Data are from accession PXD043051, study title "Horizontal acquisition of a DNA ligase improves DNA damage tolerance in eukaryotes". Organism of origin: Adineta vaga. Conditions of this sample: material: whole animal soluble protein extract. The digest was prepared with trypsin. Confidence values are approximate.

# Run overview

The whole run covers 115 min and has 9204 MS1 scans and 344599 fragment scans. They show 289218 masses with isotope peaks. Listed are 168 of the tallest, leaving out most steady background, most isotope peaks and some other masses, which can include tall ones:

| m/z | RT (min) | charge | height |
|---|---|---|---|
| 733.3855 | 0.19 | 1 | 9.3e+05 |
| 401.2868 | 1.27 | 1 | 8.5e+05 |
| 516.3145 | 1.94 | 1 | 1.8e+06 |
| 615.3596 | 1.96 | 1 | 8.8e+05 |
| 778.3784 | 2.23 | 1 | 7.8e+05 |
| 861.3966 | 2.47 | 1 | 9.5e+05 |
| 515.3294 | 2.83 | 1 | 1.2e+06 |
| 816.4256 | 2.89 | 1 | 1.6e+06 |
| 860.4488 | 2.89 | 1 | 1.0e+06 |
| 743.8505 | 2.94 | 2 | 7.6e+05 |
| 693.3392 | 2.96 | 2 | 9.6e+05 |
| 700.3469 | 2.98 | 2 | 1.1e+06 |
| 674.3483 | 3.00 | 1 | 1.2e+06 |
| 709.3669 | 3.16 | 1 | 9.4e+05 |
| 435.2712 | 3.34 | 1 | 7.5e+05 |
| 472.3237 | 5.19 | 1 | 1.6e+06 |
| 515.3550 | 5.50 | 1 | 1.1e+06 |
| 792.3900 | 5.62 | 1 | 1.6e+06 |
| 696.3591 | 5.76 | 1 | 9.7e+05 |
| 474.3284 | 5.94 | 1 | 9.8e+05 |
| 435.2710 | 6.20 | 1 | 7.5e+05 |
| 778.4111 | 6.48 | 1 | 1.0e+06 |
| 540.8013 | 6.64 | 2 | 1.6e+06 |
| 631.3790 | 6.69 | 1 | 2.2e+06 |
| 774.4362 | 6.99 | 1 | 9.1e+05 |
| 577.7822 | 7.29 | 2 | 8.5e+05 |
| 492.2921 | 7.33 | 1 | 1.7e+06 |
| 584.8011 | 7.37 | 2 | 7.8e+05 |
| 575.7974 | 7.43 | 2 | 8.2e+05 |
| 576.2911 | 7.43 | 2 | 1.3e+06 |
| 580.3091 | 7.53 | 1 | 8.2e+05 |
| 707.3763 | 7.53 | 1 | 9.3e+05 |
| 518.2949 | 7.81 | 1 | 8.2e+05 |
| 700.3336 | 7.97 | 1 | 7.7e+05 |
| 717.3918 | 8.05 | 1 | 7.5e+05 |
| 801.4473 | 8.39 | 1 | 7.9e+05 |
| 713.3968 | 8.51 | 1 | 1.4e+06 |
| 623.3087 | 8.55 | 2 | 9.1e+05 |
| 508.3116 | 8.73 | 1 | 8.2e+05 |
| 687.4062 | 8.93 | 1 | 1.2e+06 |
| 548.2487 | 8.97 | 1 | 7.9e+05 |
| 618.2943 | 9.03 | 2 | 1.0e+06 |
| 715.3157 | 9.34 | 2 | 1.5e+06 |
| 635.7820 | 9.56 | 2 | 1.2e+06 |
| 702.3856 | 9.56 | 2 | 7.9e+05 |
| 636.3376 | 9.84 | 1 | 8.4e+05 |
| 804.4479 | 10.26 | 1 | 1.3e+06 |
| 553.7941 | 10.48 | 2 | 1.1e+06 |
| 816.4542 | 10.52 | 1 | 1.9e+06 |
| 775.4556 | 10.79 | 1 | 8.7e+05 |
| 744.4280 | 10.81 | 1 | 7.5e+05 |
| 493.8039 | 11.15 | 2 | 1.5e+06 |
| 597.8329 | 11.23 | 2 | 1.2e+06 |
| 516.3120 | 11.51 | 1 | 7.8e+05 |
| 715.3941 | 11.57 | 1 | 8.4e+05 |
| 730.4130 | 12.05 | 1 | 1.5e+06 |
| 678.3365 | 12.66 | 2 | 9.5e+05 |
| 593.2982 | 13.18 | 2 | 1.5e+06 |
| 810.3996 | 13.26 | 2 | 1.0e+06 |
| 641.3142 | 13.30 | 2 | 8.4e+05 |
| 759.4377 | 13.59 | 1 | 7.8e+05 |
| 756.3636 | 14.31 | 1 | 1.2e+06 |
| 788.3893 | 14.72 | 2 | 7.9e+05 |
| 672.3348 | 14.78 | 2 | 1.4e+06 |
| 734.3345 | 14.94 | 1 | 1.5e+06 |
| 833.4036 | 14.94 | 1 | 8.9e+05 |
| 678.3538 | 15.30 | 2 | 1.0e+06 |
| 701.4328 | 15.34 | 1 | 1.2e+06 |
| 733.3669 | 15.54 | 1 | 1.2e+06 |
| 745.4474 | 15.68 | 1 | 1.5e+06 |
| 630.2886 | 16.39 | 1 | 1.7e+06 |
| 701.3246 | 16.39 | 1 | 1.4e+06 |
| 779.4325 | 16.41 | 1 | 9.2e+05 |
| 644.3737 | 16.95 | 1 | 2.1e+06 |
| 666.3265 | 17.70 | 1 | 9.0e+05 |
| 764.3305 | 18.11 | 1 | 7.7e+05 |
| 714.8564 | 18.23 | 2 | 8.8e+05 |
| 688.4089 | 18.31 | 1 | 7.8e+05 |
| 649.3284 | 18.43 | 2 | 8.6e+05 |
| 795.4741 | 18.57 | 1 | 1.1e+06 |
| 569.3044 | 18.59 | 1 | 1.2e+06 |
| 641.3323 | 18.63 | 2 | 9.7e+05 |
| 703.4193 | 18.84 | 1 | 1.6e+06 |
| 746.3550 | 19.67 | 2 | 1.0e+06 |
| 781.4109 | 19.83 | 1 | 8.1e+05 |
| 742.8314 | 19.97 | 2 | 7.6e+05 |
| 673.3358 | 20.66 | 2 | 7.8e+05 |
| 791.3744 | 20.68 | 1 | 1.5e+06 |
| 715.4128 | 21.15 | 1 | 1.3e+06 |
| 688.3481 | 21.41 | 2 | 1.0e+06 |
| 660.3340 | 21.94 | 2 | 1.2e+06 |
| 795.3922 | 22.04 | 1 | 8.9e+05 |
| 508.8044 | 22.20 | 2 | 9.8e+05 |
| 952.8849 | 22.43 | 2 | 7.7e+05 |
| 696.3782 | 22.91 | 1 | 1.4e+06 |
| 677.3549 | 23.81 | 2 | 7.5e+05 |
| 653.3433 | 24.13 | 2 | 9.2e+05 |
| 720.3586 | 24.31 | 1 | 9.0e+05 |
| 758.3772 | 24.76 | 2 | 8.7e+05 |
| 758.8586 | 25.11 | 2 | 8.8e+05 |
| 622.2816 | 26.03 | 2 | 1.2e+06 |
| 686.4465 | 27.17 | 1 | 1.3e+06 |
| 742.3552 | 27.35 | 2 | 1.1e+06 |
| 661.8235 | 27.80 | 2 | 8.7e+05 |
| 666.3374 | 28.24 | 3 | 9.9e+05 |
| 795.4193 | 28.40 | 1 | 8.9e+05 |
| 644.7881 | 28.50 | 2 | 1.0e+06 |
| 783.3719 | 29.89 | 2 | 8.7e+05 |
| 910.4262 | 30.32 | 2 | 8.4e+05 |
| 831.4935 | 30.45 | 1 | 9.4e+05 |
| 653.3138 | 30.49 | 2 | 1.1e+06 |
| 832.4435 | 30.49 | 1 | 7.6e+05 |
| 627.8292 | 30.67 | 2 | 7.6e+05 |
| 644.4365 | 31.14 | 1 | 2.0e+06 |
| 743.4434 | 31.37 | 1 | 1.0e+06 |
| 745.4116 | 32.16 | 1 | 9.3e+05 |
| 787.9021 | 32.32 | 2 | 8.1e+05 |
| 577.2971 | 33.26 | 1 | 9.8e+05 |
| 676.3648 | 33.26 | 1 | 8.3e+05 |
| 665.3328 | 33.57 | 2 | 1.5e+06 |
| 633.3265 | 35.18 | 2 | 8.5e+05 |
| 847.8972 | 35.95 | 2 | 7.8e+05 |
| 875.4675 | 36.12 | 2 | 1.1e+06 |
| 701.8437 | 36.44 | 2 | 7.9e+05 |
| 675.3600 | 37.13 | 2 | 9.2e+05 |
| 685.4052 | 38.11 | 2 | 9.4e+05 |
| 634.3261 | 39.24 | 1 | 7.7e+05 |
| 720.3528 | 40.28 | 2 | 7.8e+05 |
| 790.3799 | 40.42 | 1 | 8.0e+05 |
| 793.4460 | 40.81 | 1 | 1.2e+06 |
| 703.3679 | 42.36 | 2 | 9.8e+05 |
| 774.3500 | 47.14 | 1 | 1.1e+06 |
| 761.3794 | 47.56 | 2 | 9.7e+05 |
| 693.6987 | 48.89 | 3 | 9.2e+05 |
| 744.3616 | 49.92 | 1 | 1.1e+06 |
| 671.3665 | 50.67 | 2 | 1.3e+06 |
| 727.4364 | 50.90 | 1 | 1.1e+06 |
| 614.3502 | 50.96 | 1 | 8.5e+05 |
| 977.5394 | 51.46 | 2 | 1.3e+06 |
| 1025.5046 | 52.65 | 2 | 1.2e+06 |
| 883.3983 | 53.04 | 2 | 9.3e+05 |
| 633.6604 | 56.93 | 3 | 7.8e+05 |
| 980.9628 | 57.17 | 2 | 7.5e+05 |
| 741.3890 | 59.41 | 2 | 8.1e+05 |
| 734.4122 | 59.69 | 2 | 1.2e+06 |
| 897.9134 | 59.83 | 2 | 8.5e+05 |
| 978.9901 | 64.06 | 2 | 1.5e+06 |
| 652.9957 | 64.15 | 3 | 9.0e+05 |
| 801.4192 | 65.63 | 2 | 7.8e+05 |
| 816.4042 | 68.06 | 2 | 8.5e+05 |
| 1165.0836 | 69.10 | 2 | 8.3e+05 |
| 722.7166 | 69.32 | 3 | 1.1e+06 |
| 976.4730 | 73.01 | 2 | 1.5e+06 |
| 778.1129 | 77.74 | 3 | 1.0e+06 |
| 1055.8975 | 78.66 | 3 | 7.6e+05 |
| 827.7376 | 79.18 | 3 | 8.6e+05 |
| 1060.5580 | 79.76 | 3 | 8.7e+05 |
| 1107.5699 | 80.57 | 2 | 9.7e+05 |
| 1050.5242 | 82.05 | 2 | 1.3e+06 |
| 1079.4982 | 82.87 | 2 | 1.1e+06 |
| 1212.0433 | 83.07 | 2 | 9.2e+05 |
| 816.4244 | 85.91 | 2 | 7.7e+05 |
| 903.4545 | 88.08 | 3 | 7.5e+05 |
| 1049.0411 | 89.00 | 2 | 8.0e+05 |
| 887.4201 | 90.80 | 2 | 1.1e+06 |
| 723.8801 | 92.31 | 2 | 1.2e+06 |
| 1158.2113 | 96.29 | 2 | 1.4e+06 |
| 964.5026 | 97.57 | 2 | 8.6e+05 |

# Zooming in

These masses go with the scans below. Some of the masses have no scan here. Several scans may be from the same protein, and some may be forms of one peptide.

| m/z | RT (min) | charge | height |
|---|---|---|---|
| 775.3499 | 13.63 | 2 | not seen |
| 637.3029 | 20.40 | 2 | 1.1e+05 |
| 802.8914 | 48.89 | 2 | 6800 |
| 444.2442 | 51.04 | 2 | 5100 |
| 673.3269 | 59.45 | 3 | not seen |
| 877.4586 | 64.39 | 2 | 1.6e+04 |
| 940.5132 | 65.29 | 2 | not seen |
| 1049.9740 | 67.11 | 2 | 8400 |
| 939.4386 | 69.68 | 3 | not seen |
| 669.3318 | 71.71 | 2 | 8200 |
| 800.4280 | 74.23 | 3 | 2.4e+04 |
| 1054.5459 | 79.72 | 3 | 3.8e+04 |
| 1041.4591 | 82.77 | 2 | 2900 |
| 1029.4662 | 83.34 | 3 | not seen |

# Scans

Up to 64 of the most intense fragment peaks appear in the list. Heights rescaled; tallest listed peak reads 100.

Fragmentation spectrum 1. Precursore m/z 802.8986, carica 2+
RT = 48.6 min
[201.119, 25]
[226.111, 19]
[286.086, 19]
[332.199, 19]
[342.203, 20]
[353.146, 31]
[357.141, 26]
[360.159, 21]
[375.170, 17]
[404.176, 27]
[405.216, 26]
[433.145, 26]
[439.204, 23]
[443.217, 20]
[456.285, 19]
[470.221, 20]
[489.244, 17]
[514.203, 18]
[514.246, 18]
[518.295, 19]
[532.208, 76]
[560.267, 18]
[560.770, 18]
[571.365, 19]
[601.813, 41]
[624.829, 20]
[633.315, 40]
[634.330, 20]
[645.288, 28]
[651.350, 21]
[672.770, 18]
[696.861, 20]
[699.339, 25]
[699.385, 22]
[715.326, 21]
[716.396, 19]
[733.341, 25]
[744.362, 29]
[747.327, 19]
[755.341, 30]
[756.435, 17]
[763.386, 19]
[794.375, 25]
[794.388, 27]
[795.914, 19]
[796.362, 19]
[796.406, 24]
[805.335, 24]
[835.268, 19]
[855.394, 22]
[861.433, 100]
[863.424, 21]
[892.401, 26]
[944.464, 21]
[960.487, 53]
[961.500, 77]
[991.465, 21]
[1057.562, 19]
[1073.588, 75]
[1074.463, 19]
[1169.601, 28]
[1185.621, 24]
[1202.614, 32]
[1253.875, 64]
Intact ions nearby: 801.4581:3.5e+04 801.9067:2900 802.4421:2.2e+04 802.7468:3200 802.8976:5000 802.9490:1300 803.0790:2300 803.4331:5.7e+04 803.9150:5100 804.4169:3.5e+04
Potential peptides:
  GDMVEIVDIDKQDK (secure)
Source protein: Uncharacterized protein (XAT740_LOCUS47894, A0A816B3H1, Adineta ricciae)
Ions assigned: y7 = 861.43 | b5 = 532.21 | y9 = 1073.59 | y8 = 960.49 | y10++ = 601.81 | y5 = 633.32 | y10 = 1202.61 | b7 = 744.36 | b6 = 645.29 | precursor-NH3++ = 794.39 | y10-NH3 = 1185.62 | y11++ = 651.35 | int MVE = 360.16 | int VEI = 342.20 | b3-H2O = 286.09 | y4 = 518.30 | b5-H2O = 514.20

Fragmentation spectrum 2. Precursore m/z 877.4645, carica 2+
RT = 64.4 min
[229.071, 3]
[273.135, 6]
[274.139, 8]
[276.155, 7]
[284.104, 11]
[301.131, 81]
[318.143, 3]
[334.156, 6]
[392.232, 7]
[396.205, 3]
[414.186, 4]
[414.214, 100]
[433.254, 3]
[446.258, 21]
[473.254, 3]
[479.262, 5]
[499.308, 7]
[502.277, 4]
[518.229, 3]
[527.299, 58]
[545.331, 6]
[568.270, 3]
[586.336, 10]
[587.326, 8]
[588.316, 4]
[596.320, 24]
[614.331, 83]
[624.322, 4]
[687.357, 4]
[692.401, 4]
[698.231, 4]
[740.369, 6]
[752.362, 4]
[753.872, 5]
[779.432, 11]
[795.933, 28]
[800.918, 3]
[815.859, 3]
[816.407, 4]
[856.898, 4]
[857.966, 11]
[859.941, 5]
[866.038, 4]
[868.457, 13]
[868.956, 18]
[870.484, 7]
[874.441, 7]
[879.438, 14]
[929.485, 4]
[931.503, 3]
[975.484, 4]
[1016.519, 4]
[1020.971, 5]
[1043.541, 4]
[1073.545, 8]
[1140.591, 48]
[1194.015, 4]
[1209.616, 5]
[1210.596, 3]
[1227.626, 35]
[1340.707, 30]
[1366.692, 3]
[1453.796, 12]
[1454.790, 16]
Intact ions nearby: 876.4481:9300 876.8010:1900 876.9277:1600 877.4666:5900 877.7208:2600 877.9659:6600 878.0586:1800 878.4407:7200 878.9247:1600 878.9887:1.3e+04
Potential peptides:
  YHILSPYTSFVGIEK (secure)
Source protein: VWFA domain-containing protein (EDS130_LOCUS20483, A0A814PU20, Adineta ricciae)
Ions assigned: b3 = 414.21 | b5 = 614.33 | b2 = 301.13 | b4 = 527.30 | y10 = 1140.59 | y11 = 1227.63 | y12 = 1340.71 | y14++ = 795.93 | b5-H2O = 596.32 | y4 = 446.26 | precursor-NH3++ = 868.96 | y13 13C = 1454.79 | precursor-H2O++ = 868.46 | y13 = 1453.80 | y7 = 779.43 | a5 = 586.34 | y2 = 276.16 | b7 = 874.44 | y5 = 545.33 | a2 = 273.14 | b10 = 1209.62 | y6 = 692.40 | y9 = 1043.54 | b8 = 975.48 | y11-NH3 = 1210.60 | b3-H2O = 396.21

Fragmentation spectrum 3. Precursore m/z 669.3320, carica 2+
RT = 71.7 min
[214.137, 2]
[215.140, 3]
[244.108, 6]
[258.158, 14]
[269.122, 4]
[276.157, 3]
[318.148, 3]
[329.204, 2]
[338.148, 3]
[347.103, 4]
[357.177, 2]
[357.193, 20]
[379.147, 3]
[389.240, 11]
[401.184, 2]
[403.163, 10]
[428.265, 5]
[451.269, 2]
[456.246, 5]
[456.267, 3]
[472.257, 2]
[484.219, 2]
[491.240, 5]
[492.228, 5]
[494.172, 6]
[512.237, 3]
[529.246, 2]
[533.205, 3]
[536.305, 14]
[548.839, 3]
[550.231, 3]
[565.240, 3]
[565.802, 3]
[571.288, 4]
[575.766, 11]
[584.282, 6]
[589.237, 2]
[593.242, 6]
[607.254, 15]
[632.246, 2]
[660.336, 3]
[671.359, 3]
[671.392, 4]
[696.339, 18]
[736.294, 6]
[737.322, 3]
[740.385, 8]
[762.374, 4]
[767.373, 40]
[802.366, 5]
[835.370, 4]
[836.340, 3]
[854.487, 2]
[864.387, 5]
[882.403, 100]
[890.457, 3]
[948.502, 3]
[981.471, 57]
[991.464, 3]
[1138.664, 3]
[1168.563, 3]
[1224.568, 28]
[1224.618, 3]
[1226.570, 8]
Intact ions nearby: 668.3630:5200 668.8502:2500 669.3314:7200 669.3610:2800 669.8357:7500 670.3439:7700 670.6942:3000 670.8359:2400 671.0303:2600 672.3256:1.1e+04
Potential peptides:
  IGWVDAC[Carbamidomethyl]FLEK (secure)
Source protein: Uncharacterized protein (XAT740_LOCUS47894, A0A816B3H1, Adineta ricciae)
Ions assigned: y7 = 882.40 | y8 = 981.47 | y6 = 767.37 | y10 = 1224.57 | b3 = 357.19 | y5 = 696.34 | y4 = 536.31 | y3 = 389.24 | y9-NH3++ = 575.77 | int DAC[Carbamidomethyl]F = 494.17 | y9++ = 584.28 | int GW = 244.11 | y7-H2O = 864.39 | a4 = 428.27 | int AC[Carbamidomethyl]FL = 492.23 | b7 = 802.37 | y8++ = 491.24 | int DAC[Carbamidomethyl] = 347.10 | b5 = 571.29 | b4 = 456.27 | y2 = 276.16 | int AC[Carbamidomethyl]F = 379.15 | precursor-H2O++ = 660.34 | int C[Carbamidomethyl]FLE = 550.23 | a3 = 329.20 | int WVD = 401.18

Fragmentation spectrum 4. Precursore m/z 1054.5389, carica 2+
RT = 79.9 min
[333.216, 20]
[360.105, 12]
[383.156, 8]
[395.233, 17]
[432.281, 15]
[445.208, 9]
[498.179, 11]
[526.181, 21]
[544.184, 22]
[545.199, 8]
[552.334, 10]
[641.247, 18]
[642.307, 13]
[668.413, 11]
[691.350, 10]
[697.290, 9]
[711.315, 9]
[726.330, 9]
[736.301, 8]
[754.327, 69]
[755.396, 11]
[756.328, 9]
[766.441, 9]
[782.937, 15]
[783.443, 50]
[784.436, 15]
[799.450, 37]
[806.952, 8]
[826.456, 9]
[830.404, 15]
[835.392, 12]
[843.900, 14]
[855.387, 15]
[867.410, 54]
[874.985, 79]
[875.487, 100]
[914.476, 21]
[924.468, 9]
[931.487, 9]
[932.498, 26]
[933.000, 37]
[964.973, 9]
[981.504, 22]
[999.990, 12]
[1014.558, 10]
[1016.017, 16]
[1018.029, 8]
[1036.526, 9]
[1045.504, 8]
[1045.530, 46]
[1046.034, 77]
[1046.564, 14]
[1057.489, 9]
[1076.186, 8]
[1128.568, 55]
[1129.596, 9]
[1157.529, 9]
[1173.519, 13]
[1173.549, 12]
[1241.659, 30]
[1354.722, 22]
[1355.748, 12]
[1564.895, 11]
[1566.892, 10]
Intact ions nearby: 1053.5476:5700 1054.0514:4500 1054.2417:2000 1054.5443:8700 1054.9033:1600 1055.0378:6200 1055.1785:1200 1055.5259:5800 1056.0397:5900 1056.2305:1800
Potential peptides:
  EDDPSPIILDVDMHVVSVK (secure)
Source protein: Anaphase-promoting complex subunit 4 WD40 domain-containing protein (VCS650_LOCUS13083, A0A814EML2, Adineta steineri)
Ions assigned: y16++ 13C = 875.49 | y16++ = 874.99 | precursor-NH3++ = 1046.03 | b7 = 754.33 | y10 = 1128.57 | b8 = 867.41 | precursor-H2O++ = 1045.53 | y7 = 799.45 | y17++ 13C = 933.00 | y11 = 1241.66 | y17++ = 932.50 | y12 = 1354.72 | y18-NH3++ = 981.50 | b5 = 544.18 | b5-H2O = 526.18 | y8 = 914.48 | y3 = 333.22 | b6 = 641.25 | y4 = 432.28 | y14++ = 782.94 | b3 = 360.11 | y6 = 668.41 | y14 = 1564.90 | y15++ = 826.46 | a7 = 726.33 | b7-H2O = 736.30

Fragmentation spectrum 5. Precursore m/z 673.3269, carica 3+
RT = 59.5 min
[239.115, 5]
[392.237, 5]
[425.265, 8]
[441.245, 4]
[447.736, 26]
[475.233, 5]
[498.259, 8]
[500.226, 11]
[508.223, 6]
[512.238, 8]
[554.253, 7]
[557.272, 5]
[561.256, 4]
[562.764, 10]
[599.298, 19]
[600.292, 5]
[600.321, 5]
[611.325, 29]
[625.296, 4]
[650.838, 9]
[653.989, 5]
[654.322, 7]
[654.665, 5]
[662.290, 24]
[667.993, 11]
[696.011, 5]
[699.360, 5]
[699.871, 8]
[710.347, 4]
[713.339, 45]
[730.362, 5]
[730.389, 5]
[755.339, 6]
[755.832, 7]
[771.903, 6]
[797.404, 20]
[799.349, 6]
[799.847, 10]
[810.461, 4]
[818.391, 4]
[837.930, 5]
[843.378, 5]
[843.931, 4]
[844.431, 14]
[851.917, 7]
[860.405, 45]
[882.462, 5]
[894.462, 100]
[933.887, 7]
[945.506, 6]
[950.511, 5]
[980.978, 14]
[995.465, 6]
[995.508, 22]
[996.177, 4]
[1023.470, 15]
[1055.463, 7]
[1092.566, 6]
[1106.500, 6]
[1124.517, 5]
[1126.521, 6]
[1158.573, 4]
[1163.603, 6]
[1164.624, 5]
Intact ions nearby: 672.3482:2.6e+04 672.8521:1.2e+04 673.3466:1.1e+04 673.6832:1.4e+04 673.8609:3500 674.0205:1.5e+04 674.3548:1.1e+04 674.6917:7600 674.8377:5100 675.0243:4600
Potential peptides:
  THNFINFYSPWGEHLR (probable)
Source protein: Anaphase-promoting complex subunit 4 WD40 domain-containing protein (VCS650_LOCUS13083, A0A814EML2, Adineta steineri)
Ions assigned: y7 = 894.46 | y5 = 611.33 | y7++ = 447.74 | y6 = 797.40 | b4 = 500.23 | b9++ = 562.76 | y3 = 425.27 | b9-NH3++ = 554.25 | b9-H2O = 1106.50 | b2 = 239.12 | b9 = 1124.52

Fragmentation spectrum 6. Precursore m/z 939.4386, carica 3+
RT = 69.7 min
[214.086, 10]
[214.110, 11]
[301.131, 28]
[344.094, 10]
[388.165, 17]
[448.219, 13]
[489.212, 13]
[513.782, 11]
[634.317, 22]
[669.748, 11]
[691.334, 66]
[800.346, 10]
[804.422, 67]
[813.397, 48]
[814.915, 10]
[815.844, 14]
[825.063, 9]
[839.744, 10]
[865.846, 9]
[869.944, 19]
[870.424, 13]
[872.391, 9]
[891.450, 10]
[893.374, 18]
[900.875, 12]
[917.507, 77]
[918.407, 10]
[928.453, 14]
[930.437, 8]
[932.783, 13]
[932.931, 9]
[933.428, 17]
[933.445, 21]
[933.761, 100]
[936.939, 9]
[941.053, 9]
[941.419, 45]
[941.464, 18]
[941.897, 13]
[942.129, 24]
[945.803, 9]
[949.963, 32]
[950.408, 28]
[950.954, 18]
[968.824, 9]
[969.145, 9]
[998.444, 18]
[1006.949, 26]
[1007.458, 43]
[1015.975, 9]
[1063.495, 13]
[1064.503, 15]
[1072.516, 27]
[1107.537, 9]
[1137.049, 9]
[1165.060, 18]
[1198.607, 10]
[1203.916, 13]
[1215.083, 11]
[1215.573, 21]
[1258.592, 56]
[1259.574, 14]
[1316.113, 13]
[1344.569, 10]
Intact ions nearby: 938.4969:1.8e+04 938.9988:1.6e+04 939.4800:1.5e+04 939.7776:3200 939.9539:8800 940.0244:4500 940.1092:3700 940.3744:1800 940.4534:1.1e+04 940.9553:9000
Potential peptides:
  WNSTGQMIC[Carbamidomethyl]IGHEDGNVIIGSVEGSR (probable)
Source protein: Anaphase-promoting complex subunit 4 WD40 domain-containing protein (VCS650_LOCUS13083, A0A814EML2, Adineta steineri)
Ions assigned: precursor-NH3+++ = 933.76 | y9 = 917.51 | y8 = 804.42 | y7 = 691.33 | y24++ = 1258.59 | y16++ = 813.40 | b17-H2O++ = 941.42 | b18++ 13C = 1007.46 | y18++ = 949.96 | b2 = 301.13 | b17++ = 950.41 | b18++ = 1006.95 | y6 = 634.32 | precursor-H2O+++ = 933.45 | y17++ = 869.94 | b18-NH3++ = 998.44 | b3 = 388.17 | b19++ = 1063.50 | y4 = 448.22 | b17-NH3++ = 941.90 | b4 = 489.21 | b16++ = 900.88 | y23++ = 1215.08 | b8 = 918.41

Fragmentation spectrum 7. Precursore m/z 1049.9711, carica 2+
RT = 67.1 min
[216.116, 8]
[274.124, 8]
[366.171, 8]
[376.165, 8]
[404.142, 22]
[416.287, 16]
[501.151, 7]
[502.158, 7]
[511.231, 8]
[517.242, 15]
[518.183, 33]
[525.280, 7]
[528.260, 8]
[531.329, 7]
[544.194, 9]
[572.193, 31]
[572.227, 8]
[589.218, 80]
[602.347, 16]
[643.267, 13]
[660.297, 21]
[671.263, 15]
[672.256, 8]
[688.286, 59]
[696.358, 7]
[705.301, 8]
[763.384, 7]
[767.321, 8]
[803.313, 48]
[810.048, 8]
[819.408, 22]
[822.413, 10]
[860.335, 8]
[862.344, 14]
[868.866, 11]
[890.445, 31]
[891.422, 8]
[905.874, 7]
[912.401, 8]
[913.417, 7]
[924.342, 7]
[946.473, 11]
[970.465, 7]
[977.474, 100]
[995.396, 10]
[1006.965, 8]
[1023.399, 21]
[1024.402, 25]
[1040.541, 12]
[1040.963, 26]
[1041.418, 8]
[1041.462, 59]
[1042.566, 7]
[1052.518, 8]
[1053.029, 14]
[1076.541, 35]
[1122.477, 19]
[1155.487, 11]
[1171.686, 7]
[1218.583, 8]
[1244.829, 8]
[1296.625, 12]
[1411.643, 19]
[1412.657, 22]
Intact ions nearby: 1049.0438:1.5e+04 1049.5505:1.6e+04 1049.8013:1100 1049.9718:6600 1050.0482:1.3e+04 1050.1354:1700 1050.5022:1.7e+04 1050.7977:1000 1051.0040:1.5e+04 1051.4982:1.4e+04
Potential peptides:
  C[Carbamidomethyl]GWNAVDGYVSAGC[Carbamidomethyl]ADGLVK (secure)
Source protein: Anaphase-promoting complex subunit 4 WD40 domain-containing protein (VCS650_LOCUS13083, A0A814EML2, Adineta steineri)
Ions assigned: y10 = 977.47 | b5 = 589.22 | b6 = 688.29 | precursor-NH3++ = 1041.46 | b7 = 803.31 | y11 = 1076.54 | b4 = 518.18 | b5-NH3 = 572.19 | y9 = 890.45 | precursor-H2O++ = 1040.96 | b9 13C = 1024.40 | b3 = 404.14 | y14 13C = 1412.66 | y8 = 819.41 | b9 = 1023.40 | a6 = 660.30 | b10 = 1122.48 | y14 = 1411.64 | y6 = 602.35 | y4 = 416.29 | b6-NH3 = 671.26 | y13 = 1296.63 | b8 = 860.34 | b4-NH3 = 501.15

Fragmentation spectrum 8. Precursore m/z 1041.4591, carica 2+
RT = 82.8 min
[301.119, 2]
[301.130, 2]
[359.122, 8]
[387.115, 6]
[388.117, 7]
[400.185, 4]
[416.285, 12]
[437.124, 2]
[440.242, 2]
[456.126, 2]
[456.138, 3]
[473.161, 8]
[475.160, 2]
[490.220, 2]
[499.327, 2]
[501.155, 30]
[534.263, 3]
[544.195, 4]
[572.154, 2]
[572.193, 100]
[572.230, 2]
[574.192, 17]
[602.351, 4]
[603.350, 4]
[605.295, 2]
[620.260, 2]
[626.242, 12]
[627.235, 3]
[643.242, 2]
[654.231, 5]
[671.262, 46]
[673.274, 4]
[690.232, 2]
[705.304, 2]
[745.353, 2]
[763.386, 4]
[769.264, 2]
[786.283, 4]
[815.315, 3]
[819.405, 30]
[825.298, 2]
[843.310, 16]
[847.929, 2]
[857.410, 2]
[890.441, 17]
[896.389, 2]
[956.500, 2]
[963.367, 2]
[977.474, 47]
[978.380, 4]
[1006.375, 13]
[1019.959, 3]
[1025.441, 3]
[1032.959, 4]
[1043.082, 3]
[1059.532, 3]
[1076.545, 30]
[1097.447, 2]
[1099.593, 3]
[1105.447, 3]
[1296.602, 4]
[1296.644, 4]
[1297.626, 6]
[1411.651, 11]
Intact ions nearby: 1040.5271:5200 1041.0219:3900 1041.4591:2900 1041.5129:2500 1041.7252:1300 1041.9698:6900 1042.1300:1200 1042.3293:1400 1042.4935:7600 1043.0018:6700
Relative to scan 7, the neutral mass is about 17.02 Da lighter. Recurring here: scan 7's y4, y6, y8, y9, y10, y11 and y14. Shifted by that mass: that scan's b3 to 387.12, b4 to 501.16, b5 to 572.19, b6 to 671.26, b7 to 786.28.
Potential peptides:
  C[Pyro-carbamidomethyl]GWNAVDGYVSAGC[Carbamidomethyl]ADGLVK (favoured)
Source protein: Anaphase-promoting complex subunit 4 WD40 domain-containing protein (VCS650_LOCUS13083, A0A814EML2, Adineta steineri), if the peptide is right
Ions assigned: b5 = 572.19 | y10 = 977.47 | b6 = 671.26 | b4 = 501.16 | y8 = 819.41 | y11 = 1076.55 | y9 = 890.44 | b8 = 843.31 | b9 = 1006.38 | y4 = 416.29 | y14 = 1411.65 | a4 = 473.16 | a3 = 359.12 | b3 = 387.12 | b6-NH3 = 654.23 | b7 = 786.28 | int NAVD = 400.19 | y6 = 602.35 | a9 = 978.38 | a5 = 544.20 | b10 = 1105.45 | a8 = 815.32 | y7-NH3 = 745.35 | b8-H2O = 825.30 | b7-NH3 = 769.26 | int WN = 301.13

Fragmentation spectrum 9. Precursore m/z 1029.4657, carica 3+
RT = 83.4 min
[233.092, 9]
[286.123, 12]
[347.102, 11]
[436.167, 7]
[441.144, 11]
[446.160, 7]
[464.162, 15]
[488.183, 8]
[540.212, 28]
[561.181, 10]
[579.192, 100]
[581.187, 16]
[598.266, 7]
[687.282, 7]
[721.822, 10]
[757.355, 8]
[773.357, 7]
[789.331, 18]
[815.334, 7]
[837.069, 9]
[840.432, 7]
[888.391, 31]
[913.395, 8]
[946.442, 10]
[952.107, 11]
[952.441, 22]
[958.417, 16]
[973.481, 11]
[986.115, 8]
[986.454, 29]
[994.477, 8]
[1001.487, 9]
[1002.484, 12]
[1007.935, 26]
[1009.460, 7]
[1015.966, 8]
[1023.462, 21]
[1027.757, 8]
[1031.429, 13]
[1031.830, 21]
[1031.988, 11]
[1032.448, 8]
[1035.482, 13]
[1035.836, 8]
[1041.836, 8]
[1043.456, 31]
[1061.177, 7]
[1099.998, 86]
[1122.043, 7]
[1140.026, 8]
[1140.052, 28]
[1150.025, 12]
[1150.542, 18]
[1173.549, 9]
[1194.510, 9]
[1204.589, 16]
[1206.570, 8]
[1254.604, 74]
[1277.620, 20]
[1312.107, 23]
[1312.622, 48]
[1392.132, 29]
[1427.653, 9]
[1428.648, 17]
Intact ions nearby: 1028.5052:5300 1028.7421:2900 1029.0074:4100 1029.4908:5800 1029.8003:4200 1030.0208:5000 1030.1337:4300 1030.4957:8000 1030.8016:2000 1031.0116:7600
Potential peptides:
  MTAC[Carbamidomethyl]DPLVLASINEETFHNFSC[Carbamidomethyl]YNPR (probable)
Source protein: Protein kinase C (BJG266_LOCUS11357, A0A814AUV1, Adineta steineri)
Ions assigned: b5 = 579.19 | y18++ = 1100.00 | y21++ = 1254.60 | y17++ = 1043.46 | b8 = 888.39 | y23++ = 1392.13 | y16++ = 1007.94 | y22++ = 1312.11 | y24+++ 13C = 952.44 | precursor-H2O+++ = 1023.46 | b7 = 789.33 | b4 = 464.16 | b3-H2O = 286.12 | y24+++ = 952.11 | a9 = 973.48 | int AC[Carbamidomethyl]D = 347.10 | y11++ = 721.82 | b5-H2O = 561.18 | b2 = 233.09 | y9 = 1194.51 | y24++ = 1427.65 | b9 = 1001.49 | a4 = 436.17 | b4-H2O = 446.16

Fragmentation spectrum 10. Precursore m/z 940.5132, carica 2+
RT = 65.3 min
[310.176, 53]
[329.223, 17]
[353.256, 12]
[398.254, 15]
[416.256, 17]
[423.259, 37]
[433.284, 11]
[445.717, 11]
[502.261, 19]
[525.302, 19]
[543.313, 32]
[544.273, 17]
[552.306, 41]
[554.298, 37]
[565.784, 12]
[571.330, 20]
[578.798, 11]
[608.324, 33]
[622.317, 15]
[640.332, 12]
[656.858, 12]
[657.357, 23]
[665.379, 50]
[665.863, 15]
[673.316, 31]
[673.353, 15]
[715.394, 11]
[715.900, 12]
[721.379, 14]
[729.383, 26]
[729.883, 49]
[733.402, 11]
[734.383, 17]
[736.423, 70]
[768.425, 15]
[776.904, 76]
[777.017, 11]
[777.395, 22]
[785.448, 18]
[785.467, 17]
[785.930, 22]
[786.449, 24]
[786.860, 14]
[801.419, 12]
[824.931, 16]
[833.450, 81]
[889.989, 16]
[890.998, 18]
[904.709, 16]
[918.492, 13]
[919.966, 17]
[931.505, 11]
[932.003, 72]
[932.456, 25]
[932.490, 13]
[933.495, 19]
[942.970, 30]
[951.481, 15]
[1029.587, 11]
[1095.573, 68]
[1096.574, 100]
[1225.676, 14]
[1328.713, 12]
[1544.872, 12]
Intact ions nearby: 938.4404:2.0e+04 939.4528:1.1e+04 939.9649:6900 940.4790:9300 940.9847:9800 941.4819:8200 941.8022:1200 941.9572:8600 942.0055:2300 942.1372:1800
Potential peptides:
  TLLSQNKPFDAIELYK (secure)
Source protein: Anaphase-promoting complex subunit 4 WD40 domain-containing protein (VCS650_LOCUS13083, A0A814EML2, Adineta steineri)
Ions assigned: y14++ = 833.45 | y13++ = 776.90 | precursor-NH3++ = 932.00 | y6 = 736.42 | y9 = 1095.57 | y2 = 310.18 | y5 = 665.38 | y4 = 552.31 | y3 = 423.26 | b11++ = 608.32 | b5 = 543.31 | int PFDAIE = 673.32 | b13++ = 729.38 | b6 = 657.36 | b14++ = 785.93 | b5-H2O = 525.30 | b7 = 785.45 | int PFDAI = 544.27 | y14-NH3++ = 824.93 | y15++ = 889.99 | b7-NH3 = 768.43 | b12 = 1328.71 | b6-NH3 = 640.33 | b9 = 1029.59 | precursor-H2O++ = 931.51 | y12++ = 733.40

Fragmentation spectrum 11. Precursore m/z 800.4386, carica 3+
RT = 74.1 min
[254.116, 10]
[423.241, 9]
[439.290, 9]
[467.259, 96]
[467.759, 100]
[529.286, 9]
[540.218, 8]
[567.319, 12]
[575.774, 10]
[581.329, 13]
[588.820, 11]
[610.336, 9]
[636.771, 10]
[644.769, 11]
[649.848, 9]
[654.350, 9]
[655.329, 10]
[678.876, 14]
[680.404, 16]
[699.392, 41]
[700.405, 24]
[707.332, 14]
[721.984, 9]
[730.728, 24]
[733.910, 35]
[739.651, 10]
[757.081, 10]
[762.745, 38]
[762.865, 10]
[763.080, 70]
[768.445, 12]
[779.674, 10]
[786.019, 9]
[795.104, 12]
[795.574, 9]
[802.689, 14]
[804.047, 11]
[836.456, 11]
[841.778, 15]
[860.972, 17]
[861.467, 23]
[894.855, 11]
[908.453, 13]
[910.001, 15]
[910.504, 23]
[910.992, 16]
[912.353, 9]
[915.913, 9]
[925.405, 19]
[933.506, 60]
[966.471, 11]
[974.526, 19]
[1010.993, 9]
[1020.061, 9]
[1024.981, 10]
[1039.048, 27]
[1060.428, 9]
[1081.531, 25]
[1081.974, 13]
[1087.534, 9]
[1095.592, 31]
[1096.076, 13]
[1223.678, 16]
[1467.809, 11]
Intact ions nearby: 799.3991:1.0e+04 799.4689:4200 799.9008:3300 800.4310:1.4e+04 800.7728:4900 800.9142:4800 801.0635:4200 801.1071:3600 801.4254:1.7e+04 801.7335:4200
Potential peptides:
  LPLEQVSSLIE[Methyl]KDPHPQLWR (outside chance)
Source protein: Anaphase-promoting complex subunit 4 WD40 domain-containing protein (VCS650_LOCUS13083, A0A814EML2, Adineta steineri), if the peptide is right
Ions assigned: y7++ 13C = 467.76 | y7++ = 467.26 | y19+++ 13C = 763.08 | y7 = 933.51 | y5 = 699.39 | y19+++ = 762.75 | b13++ = 733.91 | y15++ 13C = 910.50 | b6 = 680.40 | b11 = 1223.68 | y15++ = 910.00 | b5 = 581.33 | int PLEQV = 567.32 | y9++ = 588.82 | y6 = 836.46 | int PLEQVS = 654.35 | b18++ = 1020.06

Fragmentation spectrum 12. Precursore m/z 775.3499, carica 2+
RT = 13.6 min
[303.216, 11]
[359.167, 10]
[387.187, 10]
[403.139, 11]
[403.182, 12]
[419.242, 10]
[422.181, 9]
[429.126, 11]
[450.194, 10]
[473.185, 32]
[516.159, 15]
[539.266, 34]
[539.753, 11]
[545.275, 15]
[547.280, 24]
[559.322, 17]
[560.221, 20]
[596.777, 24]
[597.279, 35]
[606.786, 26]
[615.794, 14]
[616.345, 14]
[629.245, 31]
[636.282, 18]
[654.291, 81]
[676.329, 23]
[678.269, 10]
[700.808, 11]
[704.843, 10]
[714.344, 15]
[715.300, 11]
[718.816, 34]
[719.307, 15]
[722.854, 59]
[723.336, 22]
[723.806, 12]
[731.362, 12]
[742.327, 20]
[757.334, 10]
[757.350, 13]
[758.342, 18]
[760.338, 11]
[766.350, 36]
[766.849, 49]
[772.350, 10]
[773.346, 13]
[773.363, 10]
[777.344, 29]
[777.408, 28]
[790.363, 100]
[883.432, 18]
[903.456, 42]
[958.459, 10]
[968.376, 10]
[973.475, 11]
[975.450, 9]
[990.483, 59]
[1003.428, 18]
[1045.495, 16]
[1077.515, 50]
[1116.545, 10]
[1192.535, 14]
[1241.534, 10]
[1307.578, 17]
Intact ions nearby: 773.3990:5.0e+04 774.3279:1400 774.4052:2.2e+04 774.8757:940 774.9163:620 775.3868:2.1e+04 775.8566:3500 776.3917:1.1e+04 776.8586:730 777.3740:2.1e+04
Potential peptides:
  LEDDSSINEEDRK (secure)
Source protein: Anaphase-promoting complex subunit 4 WD40 domain-containing protein (VCS650_LOCUS13083, A0A814EML2, Adineta steineri)
Ions assigned: y6 = 790.36 | y11++ = 654.29 | y8 = 990.48 | y9 = 1077.52 | precursor-NH3++ = 766.85 | y7 = 903.46 | precursor-H2O++ = 766.35 | y10++ 13C = 597.28 | y9++ = 539.27 | y12++ = 718.82 | b4 = 473.19 | b6-H2O = 629.25 | y10++ = 596.78 | y4 = 547.28 | y5 = 676.33 | b7-H2O = 742.33 | b5 = 560.22 | b9 = 1003.43 | y11 = 1307.58 | y10 = 1192.54 | y6-NH3 = 773.35 | int DSSI = 403.18 | y2 = 303.22 | b7 = 760.34 | y8-NH3 = 973.48 | y6-H2O = 772.35

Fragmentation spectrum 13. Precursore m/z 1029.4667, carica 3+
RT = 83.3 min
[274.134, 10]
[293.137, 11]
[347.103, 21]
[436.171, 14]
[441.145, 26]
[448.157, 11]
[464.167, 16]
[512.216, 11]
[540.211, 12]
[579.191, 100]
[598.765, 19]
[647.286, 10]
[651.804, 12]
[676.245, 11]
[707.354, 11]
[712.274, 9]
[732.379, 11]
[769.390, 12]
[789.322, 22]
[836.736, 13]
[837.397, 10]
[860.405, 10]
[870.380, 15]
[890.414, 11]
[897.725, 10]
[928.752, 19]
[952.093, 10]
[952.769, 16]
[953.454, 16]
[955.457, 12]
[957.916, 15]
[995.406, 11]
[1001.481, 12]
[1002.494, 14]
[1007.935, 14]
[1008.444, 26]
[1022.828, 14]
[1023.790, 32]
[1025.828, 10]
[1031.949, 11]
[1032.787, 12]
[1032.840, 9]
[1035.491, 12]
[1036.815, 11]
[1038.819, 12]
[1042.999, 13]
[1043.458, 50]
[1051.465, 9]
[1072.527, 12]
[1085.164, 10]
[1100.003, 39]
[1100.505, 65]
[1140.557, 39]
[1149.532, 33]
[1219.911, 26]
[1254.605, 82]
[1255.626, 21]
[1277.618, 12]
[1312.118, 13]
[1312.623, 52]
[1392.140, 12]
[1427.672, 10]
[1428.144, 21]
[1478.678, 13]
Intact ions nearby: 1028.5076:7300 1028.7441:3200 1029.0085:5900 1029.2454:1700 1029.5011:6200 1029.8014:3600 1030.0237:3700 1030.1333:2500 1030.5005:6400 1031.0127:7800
Same precursor as scan 9 and at about the same time. Recurring here: scan 9's b9, y16++, y17++, y18++, y21++, y22++, y23++ and y24++.
Potential peptides:
  MTAC[Carbamidomethyl]DPLVLASINEETFHNFSC[Carbamidomethyl]YNPR (probable)
Source protein: Protein kinase C (BJG266_LOCUS11357, A0A814AUV1, Adineta steineri)
Ions assigned: b5 = 579.19 | y21++ = 1254.61 | y18++ 13C = 1100.51 | y17++ = 1043.46 | y18++ = 1100.00 | y19++ = 1149.53 | precursor-NH3+++ = 1023.79 | y16++ 13C = 1008.44 | b7 = 789.32 | int AC[Carbamidomethyl]D = 347.10 | b4 = 464.17 | b8-H2O = 870.38 | a4 = 436.17 | y16++ = 1007.94 | y22++ = 1312.12 | b9 = 1001.48 | b10 = 1072.53 | y23++ = 1392.14 | b6 = 676.25 | y24++ = 1427.67

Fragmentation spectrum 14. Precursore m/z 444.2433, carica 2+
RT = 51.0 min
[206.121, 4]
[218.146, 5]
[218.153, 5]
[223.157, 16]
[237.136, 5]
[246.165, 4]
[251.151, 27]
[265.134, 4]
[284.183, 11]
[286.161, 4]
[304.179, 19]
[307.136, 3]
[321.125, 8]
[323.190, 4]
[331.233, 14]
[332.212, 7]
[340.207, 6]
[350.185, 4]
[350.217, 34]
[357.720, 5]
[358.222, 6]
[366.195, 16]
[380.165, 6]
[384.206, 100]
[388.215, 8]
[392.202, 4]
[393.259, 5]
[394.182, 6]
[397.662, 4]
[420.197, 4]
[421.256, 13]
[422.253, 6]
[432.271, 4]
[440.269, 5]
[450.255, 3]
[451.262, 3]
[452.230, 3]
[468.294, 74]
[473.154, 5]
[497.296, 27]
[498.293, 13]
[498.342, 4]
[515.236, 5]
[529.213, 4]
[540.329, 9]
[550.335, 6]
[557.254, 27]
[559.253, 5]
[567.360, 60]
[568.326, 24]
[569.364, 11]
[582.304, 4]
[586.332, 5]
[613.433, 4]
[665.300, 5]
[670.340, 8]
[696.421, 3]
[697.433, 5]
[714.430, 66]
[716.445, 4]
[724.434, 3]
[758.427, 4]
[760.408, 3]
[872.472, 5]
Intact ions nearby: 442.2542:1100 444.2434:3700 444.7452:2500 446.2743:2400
Potential peptides:
  [Acetyl]-MFVHLAK (probable)
Source protein: Anaphase-promoting complex subunit 4 WD40 domain-containing protein (VCS650_LOCUS13083, A0A814EML2, Adineta steineri)
Ions assigned: int FVH = 384.21 | y4 = 468.29 | y6 = 714.43 | y5 = 567.36 | int VHL = 350.22 | b4 = 557.25 | y3 = 331.23 | int VHLA = 421.26 | y5++ = 284.18 | b2 = 321.13 | b5 = 670.34 | y5-NH3 = 550.34 | y6++ = 357.72 | y2 = 218.15 | a3 = 392.20 | b3 = 420.20 | y4-NH3 = 451.26

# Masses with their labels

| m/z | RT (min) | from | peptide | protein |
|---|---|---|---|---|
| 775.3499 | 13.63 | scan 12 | LEDDSSINEEDRK | Anaphase-promoting complex subunit 4 WD40 domain-containing protein (A0A814EML2) |
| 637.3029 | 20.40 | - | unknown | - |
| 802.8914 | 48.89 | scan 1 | GDMVEIVDIDKQDK | Uncharacterized protein (A0A816B3H1) |
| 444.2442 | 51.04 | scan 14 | [Acetyl]-MFVHLAK | Anaphase-promoting complex subunit 4 WD40 domain-containing protein (A0A814EML2) |
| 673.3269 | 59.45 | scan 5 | THNFINFYSPWGEHLR | Anaphase-promoting complex subunit 4 WD40 domain-containing protein (A0A814EML2) |
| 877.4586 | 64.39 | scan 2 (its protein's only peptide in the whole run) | YHILSPYTSFVGIEK | VWFA domain-containing protein (A0A814PU20) (rests on one peptide) |
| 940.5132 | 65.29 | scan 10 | TLLSQNKPFDAIELYK | Anaphase-promoting complex subunit 4 WD40 domain-containing protein (A0A814EML2) |
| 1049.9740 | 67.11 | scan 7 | C[Carbamidomethyl]GWNAVDGYVSAGC[Carbamidomethyl]ADGLVK | Anaphase-promoting complex subunit 4 WD40 domain-containing protein (A0A814EML2) |
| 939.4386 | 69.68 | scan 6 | WNSTGQMIC[Carbamidomethyl]IGHEDGNVIIGSVEGSR | Anaphase-promoting complex subunit 4 WD40 domain-containing protein (A0A814EML2) |
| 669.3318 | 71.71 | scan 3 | IGWVDAC[Carbamidomethyl]FLEK | Uncharacterized protein (A0A816B3H1) |
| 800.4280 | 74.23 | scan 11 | LPLEQVSSLIE[Methyl]KDPHPQLWR (only a guess) | Anaphase-promoting complex subunit 4 WD40 domain-containing protein (A0A814EML2), if the peptide is right |
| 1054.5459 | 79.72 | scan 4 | EDDPSPIILDVDMHVVSVK | Anaphase-promoting complex subunit 4 WD40 domain-containing protein (A0A814EML2) |
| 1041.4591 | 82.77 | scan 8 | C[Pyro-carbamidomethyl]GWNAVDGYVSAGC[Carbamidomethyl]ADGLVK (uncertain) | Anaphase-promoting complex subunit 4 WD40 domain-containing protein (A0A814EML2), if the peptide is right |
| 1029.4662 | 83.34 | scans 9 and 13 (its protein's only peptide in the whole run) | MTAC[Carbamidomethyl]DPLVLASINEETFHNFSC[Carbamidomethyl]YNPR | Protein kinase C (A0A814AUV1) (rests on one peptide) |

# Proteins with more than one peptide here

- Scans 1 and 3: 2 peptides of Uncharacterized protein (XAT740_LOCUS47894, A0A816B3H1, Adineta ricciae). These scans cover residues 531-544 and 684-694 of its 740 residues.
- Scans 4, 5, 6, 7, 10, 12 and 14: 7 peptides of Anaphase-promoting complex subunit 4 WD40 domain-containing protein (VCS650_LOCUS13083, A0A814EML2, Adineta steineri). These scans cover residues 1-7, 20-39, 125-150, 244-262, 282-297, 982-997 and 1155-1167 of its 1757 residues. Scans 8 and 11 may belong here too.